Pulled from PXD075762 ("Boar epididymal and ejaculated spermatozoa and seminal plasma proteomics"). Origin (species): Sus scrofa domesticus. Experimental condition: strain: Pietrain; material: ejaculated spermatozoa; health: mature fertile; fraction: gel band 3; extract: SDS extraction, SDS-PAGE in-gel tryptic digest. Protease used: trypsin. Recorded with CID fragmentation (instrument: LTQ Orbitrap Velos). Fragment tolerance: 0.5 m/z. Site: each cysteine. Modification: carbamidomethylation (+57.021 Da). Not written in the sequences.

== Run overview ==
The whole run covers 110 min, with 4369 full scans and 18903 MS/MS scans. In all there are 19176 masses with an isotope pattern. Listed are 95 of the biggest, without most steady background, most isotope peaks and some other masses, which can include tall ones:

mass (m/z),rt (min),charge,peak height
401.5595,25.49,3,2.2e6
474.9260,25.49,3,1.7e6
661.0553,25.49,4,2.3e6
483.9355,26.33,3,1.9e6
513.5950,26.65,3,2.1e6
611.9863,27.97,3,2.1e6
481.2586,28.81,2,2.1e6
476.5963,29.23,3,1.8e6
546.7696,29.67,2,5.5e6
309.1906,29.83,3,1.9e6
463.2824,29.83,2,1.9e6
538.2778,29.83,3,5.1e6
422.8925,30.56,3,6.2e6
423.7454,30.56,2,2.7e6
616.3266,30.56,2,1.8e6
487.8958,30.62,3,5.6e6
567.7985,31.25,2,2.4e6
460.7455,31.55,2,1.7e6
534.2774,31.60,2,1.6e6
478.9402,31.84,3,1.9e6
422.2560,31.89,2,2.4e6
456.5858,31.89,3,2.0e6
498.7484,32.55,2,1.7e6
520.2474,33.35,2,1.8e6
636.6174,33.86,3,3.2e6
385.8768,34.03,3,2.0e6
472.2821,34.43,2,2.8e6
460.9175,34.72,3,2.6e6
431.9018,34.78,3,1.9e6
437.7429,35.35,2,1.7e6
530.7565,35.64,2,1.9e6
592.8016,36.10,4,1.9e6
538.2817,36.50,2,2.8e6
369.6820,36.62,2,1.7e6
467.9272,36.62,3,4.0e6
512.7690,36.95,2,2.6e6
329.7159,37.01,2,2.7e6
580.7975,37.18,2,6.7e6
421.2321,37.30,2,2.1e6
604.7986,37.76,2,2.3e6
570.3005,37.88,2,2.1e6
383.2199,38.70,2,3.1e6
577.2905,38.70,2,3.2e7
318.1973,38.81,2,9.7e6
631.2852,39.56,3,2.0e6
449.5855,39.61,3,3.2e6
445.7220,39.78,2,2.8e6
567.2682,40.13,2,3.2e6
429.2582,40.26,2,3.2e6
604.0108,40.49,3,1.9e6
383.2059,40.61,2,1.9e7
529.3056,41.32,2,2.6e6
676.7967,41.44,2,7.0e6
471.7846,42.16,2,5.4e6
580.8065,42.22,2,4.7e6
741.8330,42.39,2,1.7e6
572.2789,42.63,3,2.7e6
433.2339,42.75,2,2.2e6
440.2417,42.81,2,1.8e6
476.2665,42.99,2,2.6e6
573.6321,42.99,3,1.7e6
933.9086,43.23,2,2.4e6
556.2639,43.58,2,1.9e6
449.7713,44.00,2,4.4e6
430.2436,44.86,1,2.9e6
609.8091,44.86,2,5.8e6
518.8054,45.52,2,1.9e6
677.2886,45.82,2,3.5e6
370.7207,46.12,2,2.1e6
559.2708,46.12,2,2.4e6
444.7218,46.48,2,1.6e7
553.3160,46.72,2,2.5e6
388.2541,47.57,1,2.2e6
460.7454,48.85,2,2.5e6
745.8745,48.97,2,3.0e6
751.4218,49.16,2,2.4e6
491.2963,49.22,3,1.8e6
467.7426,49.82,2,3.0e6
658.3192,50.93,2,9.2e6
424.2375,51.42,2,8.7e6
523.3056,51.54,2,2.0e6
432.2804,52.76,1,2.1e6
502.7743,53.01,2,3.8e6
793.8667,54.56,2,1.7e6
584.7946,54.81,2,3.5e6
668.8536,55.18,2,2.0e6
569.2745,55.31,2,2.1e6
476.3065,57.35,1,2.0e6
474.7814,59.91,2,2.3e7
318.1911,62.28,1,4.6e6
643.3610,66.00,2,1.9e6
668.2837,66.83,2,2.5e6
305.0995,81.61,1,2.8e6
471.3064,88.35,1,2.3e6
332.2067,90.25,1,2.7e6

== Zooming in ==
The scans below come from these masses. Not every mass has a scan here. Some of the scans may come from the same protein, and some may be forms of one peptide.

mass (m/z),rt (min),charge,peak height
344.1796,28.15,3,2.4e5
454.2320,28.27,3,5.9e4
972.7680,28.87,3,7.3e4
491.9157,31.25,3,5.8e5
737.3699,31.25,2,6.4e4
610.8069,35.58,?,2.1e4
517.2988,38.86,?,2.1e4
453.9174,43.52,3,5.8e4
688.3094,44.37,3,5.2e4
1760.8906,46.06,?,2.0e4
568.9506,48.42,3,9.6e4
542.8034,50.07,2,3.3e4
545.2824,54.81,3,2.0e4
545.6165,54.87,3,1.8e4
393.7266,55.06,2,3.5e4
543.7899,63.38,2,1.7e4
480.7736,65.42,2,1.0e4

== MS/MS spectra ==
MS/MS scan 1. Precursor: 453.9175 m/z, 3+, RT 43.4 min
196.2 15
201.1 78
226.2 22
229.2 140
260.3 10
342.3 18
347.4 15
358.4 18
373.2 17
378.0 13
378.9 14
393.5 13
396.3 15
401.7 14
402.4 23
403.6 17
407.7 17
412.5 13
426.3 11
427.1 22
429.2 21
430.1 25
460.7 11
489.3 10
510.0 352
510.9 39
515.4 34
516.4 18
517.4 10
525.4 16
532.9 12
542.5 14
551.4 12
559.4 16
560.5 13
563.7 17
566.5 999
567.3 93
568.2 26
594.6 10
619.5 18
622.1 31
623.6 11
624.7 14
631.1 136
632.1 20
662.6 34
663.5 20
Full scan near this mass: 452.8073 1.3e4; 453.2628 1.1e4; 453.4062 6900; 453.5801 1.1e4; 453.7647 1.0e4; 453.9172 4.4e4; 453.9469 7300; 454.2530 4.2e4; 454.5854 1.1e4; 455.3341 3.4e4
Interpretation: VEIFGVRPDTAR
Match probability: 0.99
Also possible: -
Identified fragments:
a2 201.1
b2 229.2
y9^2 510.0
y10^2 566.5
y11^2 631.1

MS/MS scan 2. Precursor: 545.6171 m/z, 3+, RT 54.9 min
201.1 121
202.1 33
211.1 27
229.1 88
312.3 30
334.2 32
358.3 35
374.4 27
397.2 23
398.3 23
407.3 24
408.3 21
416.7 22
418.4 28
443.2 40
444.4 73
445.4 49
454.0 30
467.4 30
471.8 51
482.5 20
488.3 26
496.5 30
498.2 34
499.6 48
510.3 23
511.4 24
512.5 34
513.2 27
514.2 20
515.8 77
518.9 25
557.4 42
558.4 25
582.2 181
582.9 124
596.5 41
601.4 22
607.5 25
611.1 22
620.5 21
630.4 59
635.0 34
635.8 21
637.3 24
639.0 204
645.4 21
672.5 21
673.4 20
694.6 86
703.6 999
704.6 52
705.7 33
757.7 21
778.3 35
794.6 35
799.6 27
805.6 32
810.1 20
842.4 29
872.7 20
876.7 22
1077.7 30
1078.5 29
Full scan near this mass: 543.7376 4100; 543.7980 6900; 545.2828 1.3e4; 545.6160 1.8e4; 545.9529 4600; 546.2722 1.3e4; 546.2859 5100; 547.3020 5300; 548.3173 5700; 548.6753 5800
Interpretation: DLEIAKEYDLPEAK as its M+1 isotope
Match probability: 0.99
Also possible: -
Identified fragments:
a2 or y2-NH3 201.1
b2 229.1
b3 358.3
y7^2 418.4
y4 444.4
y5 557.4
y10^2 582.2
y11^2 639.0
y6 672.5
y12-H2O^2 694.6
y12^2 703.6
b7 799.6
b9 1077.7

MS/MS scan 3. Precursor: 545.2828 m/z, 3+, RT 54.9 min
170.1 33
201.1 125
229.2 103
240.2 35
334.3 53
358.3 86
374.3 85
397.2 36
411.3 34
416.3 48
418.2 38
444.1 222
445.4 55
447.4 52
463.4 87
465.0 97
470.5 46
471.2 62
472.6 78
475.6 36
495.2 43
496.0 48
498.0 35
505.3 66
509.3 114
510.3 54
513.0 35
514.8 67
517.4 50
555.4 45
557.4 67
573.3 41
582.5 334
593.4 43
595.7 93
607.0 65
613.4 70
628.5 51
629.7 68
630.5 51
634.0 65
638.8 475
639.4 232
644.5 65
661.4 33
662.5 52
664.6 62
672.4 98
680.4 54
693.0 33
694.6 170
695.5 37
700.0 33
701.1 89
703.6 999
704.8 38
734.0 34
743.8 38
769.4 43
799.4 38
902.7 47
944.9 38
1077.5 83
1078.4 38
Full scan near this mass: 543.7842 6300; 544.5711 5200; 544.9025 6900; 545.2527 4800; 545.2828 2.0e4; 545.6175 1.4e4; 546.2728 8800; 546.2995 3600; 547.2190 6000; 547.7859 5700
Interpretation: DLEIAKEYDLPEAK
Match probability: 0.99
Also possible: -
Identified fragments:
a2 or y2-NH3 201.1
b2 229.2
b3 358.3
y7^2 418.2
y4 444.1
y12-H2O^3 463.4
b4 471.2
y5 557.4
y10^2 582.5
b10^2 595.7
y11^2 638.8
b11^2 644.5
y6 672.4
y12-H2O^2 694.6
y12^2 703.6
b7 799.4
b9 1077.5
b9 M+1 1078.4

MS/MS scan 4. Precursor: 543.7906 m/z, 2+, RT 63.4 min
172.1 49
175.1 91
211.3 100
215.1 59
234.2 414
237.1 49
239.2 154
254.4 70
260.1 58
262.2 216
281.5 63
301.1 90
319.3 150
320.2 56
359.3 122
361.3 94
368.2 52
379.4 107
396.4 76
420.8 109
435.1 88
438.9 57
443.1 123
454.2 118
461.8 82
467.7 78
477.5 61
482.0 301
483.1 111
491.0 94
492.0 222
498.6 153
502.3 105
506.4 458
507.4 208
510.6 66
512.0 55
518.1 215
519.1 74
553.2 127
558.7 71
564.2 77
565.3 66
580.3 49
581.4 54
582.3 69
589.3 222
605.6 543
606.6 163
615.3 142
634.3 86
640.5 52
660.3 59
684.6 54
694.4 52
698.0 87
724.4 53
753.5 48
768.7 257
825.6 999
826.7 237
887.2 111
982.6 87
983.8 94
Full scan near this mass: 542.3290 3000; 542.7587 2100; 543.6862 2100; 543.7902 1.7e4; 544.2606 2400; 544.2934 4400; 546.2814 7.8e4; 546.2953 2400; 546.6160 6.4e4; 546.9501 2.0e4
Interpretation: NFGYVFLAR
Match probability: 0.99
Also possible: -
Identified fragments:
y1 175.1
a2 234.2
b2 262.2
b3-H2O 301.1
b3 319.3
y3 359.3
y4 506.4
y4 M+1 507.4
b5-NH3 564.2
b5 581.4
y5 605.6
y5 M+1 606.6
y6 768.7
y7 825.6
y7 M+1 826.7

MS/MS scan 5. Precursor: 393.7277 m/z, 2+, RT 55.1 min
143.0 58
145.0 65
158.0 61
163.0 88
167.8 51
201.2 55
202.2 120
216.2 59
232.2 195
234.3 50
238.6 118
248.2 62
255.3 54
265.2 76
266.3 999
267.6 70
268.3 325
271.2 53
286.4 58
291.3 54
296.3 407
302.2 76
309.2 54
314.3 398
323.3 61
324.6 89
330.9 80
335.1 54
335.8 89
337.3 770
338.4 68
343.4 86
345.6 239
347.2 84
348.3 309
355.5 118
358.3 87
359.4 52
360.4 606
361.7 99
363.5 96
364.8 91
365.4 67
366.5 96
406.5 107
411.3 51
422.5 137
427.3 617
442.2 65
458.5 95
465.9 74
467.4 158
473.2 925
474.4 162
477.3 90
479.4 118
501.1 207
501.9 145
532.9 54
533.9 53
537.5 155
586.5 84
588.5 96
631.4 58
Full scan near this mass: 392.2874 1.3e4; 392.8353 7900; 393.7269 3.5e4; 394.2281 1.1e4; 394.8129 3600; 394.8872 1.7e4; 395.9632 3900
Interpretation: (ac)-ASLLQGR
Match probability: 0.95
Also possible: -
Identified fragments:
b2 201.2
y2 232.2
b3-H2O 296.3
b3 314.3
y6^2 337.3
y3 360.4
b4 427.3
y4 473.2
y4 M+1 474.4
b5-H2O 537.5
y5 586.5

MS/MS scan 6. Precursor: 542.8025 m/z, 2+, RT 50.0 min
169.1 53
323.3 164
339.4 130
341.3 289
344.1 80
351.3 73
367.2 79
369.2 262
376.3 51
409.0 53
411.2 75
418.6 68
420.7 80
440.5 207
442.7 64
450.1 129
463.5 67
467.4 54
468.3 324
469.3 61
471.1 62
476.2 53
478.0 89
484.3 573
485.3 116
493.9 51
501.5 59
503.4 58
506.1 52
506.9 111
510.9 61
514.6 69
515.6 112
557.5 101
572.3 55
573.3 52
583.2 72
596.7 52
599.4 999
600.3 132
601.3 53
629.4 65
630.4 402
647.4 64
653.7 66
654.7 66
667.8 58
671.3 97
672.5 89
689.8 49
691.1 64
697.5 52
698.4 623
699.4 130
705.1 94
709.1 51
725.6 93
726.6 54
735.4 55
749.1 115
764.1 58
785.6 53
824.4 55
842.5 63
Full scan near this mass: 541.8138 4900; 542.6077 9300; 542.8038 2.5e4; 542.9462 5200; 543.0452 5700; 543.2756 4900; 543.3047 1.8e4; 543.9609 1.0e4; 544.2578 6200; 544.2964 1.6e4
Interpretation: EGSIVDPLVR
Match probability: 0.99
Also possible: -
Identified fragments:
b2-H2O 169.1
b4-H2O or y3-H2O 369.2
y8^2 450.1
b5-H2O 468.3
b5-H2O M+1 469.3
y4 484.3
y4 M+1 485.3
b6-H2O 583.2
y5 599.4
y5 M+1 600.3
y6 698.4
y6 M+1 699.4

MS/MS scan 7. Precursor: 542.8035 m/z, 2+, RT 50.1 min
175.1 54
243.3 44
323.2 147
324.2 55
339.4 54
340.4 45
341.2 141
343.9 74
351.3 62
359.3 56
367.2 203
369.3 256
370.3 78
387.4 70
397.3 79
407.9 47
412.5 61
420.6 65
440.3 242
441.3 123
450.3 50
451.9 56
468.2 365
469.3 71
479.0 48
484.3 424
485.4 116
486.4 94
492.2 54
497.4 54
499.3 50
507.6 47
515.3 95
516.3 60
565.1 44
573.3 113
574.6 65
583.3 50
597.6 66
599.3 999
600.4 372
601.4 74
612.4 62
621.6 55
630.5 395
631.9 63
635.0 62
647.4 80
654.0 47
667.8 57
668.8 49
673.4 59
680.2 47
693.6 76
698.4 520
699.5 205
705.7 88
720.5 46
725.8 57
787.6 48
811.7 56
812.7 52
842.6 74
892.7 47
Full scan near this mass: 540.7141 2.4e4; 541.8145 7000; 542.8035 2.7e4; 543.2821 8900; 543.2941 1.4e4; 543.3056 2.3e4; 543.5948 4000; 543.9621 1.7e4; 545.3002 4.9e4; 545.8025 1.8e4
The same precursor as scan 6 and at about the same time. Shared peaks include that scan's y4, y5 and y6.
Interpretation: EGSIVDPLVR
Match probability: 0.99
Also possible: -
Identified fragments:
y1 175.1
a4 359.3
b4-H2O or y3-H2O 369.3
b5-H2O 468.2
b5-H2O M+1 469.3
y4 484.3
y4 M+1 485.4
a6 573.3
b6-H2O 583.3
y5 599.3
y5 M+1 600.4
y6 698.4
y6 M+1 699.5
b9-H2O 892.7

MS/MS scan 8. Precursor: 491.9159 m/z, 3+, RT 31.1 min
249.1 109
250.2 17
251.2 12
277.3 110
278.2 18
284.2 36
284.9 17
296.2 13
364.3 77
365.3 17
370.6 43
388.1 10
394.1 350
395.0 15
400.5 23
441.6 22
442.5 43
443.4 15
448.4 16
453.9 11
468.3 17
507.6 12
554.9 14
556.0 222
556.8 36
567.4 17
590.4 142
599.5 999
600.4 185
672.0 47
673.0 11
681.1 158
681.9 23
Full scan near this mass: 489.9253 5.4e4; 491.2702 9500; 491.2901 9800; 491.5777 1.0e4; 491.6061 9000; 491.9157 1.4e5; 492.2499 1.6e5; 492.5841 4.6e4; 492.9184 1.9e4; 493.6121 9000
Interpretation: IYSPETTDVGHVR
Match probability: 0.99
Also possible: -
Identified fragments:
a2 249.1
b2 277.3
y5^2 284.2
b3 364.3
b3 M+1 365.3
y11-H2O^3 394.1
y10^2 556.0
b5 590.4
y11^2 599.5
y12-H2O^2 672.0
y12^2 681.1

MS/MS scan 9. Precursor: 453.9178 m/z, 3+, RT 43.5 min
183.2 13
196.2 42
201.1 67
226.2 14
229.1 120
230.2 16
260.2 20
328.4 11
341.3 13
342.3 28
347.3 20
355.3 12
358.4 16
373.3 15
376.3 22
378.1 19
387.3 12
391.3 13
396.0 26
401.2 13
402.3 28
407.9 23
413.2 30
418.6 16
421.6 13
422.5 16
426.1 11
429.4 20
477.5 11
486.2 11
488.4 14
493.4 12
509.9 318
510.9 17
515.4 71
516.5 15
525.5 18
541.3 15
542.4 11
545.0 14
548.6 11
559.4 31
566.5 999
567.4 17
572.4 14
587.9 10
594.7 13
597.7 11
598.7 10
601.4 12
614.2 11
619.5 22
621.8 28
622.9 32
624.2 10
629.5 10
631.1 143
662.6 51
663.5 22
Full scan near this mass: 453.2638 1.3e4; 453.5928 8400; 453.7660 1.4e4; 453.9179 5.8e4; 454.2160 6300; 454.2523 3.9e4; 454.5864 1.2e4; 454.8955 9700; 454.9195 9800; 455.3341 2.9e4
Same precursor as scan 1 and at about the same time. The peaks in common include scan 1's b2, y9^2, y10^2 and y11^2.
Interpretation: VEIFGVRPDTAR
Match probability: 0.99
Also possible: -
Identified fragments:
b2 229.1
b3 342.3
y7^2 407.9
y9^2 509.9
y5 559.4
y10^2 566.5
y11^2 631.1

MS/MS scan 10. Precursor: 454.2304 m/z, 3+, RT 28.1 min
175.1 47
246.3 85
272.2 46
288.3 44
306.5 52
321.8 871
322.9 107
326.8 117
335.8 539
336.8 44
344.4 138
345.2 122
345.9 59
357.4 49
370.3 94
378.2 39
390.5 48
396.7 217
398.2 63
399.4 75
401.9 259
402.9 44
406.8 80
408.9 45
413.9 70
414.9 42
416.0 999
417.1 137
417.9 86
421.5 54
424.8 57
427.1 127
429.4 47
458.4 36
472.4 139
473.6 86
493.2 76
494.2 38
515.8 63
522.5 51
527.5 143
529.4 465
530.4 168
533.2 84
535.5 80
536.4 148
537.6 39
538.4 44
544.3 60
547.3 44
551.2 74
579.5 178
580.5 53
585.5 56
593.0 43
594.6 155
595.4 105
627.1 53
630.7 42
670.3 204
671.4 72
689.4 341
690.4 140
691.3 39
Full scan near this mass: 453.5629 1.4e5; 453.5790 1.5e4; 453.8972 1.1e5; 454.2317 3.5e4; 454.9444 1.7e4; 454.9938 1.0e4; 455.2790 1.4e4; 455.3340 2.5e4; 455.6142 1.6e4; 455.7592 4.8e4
Interpretation: GDRFGHCIQLR as its M+2 isotope
Match probability: 0.99
Also possible: -
Identified fragments:
y1 175.1
y2 288.3
b6-H2O^2 326.8
b6^2 335.8
y8^3 344.4
b7-H2O^2 406.8
b7^2 or y3 416.0
b8^2 472.4
y8^2 515.8
b9-H2O^2 527.5
y4 529.4
y4 M+1 530.4
b5 533.2
b9^2 536.4
b6 670.3
b6 M+1 671.4
y5 689.4
y5 M+1 690.4

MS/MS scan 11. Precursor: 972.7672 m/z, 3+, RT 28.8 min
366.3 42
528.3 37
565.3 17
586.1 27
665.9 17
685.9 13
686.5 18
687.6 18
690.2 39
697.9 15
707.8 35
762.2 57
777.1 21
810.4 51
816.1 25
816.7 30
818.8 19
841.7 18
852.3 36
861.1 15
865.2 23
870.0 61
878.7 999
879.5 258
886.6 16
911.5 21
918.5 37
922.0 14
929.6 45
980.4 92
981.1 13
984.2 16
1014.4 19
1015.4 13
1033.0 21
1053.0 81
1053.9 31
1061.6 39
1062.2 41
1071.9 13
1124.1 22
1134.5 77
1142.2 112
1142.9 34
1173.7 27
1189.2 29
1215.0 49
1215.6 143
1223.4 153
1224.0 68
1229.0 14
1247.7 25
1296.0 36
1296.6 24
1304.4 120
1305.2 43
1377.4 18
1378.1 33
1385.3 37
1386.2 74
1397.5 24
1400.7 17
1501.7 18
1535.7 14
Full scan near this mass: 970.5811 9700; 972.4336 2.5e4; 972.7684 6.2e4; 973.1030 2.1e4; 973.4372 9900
Interpretation: none found

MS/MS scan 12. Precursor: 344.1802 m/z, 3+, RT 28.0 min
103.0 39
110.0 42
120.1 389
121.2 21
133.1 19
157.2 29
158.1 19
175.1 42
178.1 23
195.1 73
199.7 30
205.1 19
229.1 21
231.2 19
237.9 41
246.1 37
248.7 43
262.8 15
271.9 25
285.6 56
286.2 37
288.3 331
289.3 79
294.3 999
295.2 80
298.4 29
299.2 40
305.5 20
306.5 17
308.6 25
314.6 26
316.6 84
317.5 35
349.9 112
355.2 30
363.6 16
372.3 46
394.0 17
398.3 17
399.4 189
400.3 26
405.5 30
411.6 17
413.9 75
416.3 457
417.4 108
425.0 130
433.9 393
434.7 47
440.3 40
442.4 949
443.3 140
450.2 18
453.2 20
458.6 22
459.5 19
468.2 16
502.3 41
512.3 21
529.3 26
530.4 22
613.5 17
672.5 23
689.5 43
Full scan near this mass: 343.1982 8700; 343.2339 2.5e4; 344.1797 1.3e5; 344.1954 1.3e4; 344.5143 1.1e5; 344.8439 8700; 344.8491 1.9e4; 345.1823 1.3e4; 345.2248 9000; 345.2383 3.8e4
Interpretation: FGHCIQLR
Match probability: 0.99
Also possible: -
Identified fragments:
imm. H 110.0
imm. F 120.1
y1 175.1
y2 288.3
b6^2 372.3
y3-NH3 399.4
y3-NH3 M+1 400.3
y6^2 413.9
y3 416.3
y3 M+1 417.4
y7^2 442.4
b4 502.3
y4 529.3
y5 689.5

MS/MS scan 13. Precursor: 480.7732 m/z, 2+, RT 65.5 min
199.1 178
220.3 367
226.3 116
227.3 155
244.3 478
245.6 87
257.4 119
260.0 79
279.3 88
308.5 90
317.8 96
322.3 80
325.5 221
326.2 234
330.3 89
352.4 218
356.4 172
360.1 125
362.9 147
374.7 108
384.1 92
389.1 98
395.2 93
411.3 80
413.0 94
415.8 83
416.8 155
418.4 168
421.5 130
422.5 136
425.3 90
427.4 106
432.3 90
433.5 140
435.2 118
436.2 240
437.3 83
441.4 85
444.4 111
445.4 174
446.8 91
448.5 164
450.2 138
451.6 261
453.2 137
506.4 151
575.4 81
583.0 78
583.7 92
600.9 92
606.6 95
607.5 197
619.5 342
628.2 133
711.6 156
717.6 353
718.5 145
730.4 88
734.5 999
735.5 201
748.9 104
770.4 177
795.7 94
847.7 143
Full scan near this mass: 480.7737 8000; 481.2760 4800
Interpretation: ILDLFDPK
Match probability: 0.98
Also possible: -
Identified fragments:
y2-H2O 226.3
b2 227.3
y2 244.3
y4 506.4
y5 619.5
b6 717.6
b6 M+1 718.5
y6 734.5
y6 M+1 735.5
y7 847.7

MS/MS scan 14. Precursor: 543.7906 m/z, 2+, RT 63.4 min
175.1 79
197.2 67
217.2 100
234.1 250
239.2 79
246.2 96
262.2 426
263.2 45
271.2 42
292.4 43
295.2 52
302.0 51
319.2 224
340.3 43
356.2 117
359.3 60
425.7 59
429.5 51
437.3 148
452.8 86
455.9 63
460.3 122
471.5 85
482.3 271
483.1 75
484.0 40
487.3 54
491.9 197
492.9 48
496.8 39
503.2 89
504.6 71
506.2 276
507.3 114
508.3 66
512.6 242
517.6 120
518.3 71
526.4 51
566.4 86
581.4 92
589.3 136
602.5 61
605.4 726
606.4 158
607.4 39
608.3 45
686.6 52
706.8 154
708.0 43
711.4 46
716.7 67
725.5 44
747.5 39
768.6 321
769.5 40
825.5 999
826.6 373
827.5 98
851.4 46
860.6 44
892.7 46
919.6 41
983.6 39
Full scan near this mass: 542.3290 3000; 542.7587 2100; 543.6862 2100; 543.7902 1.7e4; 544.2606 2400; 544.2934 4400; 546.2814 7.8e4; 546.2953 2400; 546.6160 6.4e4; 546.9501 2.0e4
The same precursor as scan 4 and at about the same time. Recurring here: that scan's b3, b5, y1, y3, y4, y5, y6 and y7.
Interpretation: NFGYVFLAR
Match probability: 0.99
Also possible: -
Identified fragments:
y1 175.1
a2 234.1
y2 246.2
b2 262.2
b3 319.2
y3 359.3
b4 482.3
b4 M+1 483.1
y4 506.2
y4 M+1 507.3
b5 581.4
y5 605.4
y5 M+1 606.4
b6-NH3 711.4
y6 768.6
y6 M+1 769.5
y7 825.5
y7 M+1 826.6

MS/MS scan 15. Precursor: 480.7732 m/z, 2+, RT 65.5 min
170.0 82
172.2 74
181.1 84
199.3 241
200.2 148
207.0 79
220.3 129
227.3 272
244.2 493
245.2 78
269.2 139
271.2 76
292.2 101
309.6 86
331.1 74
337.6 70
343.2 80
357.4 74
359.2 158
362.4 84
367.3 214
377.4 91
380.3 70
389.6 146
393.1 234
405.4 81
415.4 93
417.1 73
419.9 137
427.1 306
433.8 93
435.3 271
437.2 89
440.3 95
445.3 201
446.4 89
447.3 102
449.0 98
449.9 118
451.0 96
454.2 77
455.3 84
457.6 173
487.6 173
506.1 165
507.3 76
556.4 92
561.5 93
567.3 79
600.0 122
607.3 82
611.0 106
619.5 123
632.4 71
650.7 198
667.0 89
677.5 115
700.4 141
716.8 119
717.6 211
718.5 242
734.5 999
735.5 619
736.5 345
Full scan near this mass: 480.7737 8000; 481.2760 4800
Same precursor as scan 13 and at about the same time. Recurring here: scan 13's b2, y2, y5 and y6.
Interpretation: ILDLFDPK
Match probability: 0.99
Also possible: -
Identified fragments:
a2 199.3
b2 227.3
y2 244.2
y3 359.2
b4 455.3
y5 619.5
y6 734.5
y6 M+1 735.5

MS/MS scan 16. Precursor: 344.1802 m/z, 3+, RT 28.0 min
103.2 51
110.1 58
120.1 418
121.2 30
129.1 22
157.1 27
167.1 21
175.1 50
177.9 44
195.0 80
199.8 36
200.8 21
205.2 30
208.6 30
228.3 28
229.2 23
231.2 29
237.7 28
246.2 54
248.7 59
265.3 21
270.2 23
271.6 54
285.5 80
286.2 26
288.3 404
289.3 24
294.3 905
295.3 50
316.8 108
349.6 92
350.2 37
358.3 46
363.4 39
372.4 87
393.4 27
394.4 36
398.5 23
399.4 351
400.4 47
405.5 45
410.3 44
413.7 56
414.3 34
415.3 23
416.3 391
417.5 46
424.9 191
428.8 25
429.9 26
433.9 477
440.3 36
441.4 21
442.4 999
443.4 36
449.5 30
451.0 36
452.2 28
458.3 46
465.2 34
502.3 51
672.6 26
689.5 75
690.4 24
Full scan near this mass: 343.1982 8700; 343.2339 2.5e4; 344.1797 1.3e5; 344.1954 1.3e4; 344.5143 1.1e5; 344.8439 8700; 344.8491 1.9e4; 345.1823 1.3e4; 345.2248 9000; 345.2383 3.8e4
The same precursor as scan 12 and at about the same time. Recurring here: scan 12's b4, b6^2, y2, y3, y5 and y7^2.
Interpretation: FGHCIQLR
Match probability: 0.99
Also possible: -
Identified fragments:
imm. H 110.1
imm. F 120.1
b2 205.2
y2 288.3
b6^2 372.4
y3 416.3
y3 M+1 417.5
y7^2 442.4
b4 502.3
y5 689.5
y5 M+1 690.4

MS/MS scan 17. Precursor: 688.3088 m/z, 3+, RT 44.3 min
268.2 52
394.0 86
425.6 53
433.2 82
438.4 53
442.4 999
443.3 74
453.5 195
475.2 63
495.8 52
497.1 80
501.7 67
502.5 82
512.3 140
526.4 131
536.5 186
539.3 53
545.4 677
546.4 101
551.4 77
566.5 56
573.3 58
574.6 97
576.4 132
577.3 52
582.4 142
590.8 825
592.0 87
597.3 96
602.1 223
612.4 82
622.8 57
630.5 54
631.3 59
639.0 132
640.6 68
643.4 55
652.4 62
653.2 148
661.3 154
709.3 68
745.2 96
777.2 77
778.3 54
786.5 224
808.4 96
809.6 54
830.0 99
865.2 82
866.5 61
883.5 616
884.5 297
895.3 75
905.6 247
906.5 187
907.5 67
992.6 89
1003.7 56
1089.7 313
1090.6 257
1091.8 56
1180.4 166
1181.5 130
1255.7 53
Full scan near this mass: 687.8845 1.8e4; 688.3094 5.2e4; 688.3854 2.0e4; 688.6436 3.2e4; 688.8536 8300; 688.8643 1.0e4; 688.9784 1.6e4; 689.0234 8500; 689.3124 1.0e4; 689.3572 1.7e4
Interpretation: NCHCHVGWEPPLCLQR
Match probability: 0.99
Also possible: -
Identified fragments:
y6^2 or b3-H2O 394.0
b7^2 433.2
y7^2 442.4
b8^2 526.4
y13-H2O^3 545.4
y4 576.4
y4 M+1 577.3
b9^2 590.8
y14^3 597.3
b5 709.3
y6 786.5
b6 808.4
b6 M+1 809.6
b7 865.2
y7 883.5
y7 M+1 884.5
y14^2 895.3
b9 1180.4
b9 M+1 1181.5
y10 1255.7

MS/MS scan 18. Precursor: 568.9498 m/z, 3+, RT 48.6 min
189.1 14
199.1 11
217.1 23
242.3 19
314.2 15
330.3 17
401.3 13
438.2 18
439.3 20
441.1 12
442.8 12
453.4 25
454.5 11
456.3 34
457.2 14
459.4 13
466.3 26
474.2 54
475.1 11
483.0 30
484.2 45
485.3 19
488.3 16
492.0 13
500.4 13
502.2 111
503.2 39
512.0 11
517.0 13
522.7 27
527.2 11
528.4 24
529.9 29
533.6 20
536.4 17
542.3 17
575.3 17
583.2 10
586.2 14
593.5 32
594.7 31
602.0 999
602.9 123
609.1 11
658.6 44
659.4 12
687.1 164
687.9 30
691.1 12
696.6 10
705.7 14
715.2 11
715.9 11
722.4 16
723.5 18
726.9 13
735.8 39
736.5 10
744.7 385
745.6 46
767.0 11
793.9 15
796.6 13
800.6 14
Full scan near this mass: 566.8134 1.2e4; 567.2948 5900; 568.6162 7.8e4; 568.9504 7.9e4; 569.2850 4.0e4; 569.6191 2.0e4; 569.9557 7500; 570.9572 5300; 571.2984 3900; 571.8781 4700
Interpretation: no peptide assigned

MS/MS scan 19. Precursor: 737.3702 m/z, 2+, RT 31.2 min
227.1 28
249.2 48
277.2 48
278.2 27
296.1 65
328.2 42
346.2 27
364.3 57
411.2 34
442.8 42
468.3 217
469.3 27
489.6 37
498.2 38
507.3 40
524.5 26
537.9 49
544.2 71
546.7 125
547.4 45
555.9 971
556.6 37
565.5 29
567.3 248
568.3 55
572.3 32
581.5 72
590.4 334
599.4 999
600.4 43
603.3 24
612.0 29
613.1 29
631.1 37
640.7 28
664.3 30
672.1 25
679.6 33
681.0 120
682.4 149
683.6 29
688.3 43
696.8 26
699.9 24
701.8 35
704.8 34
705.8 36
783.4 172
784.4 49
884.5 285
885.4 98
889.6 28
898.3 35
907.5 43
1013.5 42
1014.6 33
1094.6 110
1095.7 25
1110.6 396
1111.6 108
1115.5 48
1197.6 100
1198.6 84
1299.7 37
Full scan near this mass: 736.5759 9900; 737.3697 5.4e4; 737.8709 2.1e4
The same neutral mass as scan 8, in a different charge state and at about the same time. Shared peaks include scan 8's b2, b3, b5, y10^2, y11^2 and y12^2.
Interpretation: IYSPETTDVGHVR
Match probability: 0.99
Also possible: -
Identified fragments:
a2 249.2
b2 277.2
b3-H2O 346.2
b3 364.3
y3 411.2
y8^2 442.8
y4 468.3
y4 M+1 469.3
y9^2 507.3
y10^2 555.9
y5 567.3
y5 M+1 568.3
b5-H2O 572.3
b5 590.4
y11^2 599.4
y12^2 681.0
y6 682.4
y7 783.4
y7 M+1 784.4
y8 884.5
y8 M+1 885.4
b8-H2O 889.6
b8 907.5
y9 1013.5
y9 M+1 1014.6
y10 1110.6
y10 M+1 1111.6
y11 1197.6
y11 M+1 1198.6
b12 1299.7

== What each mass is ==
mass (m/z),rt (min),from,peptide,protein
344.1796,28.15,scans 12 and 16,FGHCIQLR,Uncharacterized protein (A0A8D0I983)
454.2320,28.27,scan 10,GDRFGHCIQLR as its M+2 isotope,Uncharacterized protein (A0A8D0I983)
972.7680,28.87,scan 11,unassigned,-
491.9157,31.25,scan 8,IYSPETTDVGHVR,Uncharacterized protein (A0A8D0I983)
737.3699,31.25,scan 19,IYSPETTDVGHVR,Uncharacterized protein (A0A8D0I983)
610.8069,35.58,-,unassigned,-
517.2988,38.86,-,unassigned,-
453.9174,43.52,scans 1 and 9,VEIFGVRPDTAR,Phosphoinositide phospholipase C (A0A8D1N0I3)
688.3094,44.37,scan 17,NCHCHVGWEPPLCLQR,Uncharacterized protein (A0A8D0I983)
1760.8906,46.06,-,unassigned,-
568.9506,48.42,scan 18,unassigned,-
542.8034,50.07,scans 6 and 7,EGSIVDPLVR,Phosphoinositide phospholipase C (A0A8D1N0I3)
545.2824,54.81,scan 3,DLEIAKEYDLPEAK,Outer dynein arm-docking complex subunit 4 (A0A8D1T7N7)
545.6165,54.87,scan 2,DLEIAKEYDLPEAK as its M+1 isotope,Outer dynein arm-docking complex subunit 4 (A0A8D1T7N7)
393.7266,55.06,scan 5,(ac)-ASLLQGR,Phosphoinositide phospholipase C (A0A8D1N0I3)
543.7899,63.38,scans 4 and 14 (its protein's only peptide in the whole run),NFGYVFLAR,ATP8B3 (rests on one peptide)
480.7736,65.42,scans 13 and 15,ILDLFDPK,CFAP44

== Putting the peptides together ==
- Scans 1, 5, 6, 7 and 9: 3 peptides of Phosphoinositide phospholipase C (A0A8D1N0I3). These scans cover residues 2-8 and 606-627 of its 721 residues.
- Scans 8, 10, 12, 16, 17 and 19: 4 peptides of Uncharacterized protein (A0A8D0I983). These scans cover residues 540-550, 601-613 and 656-671 of its 748 residues.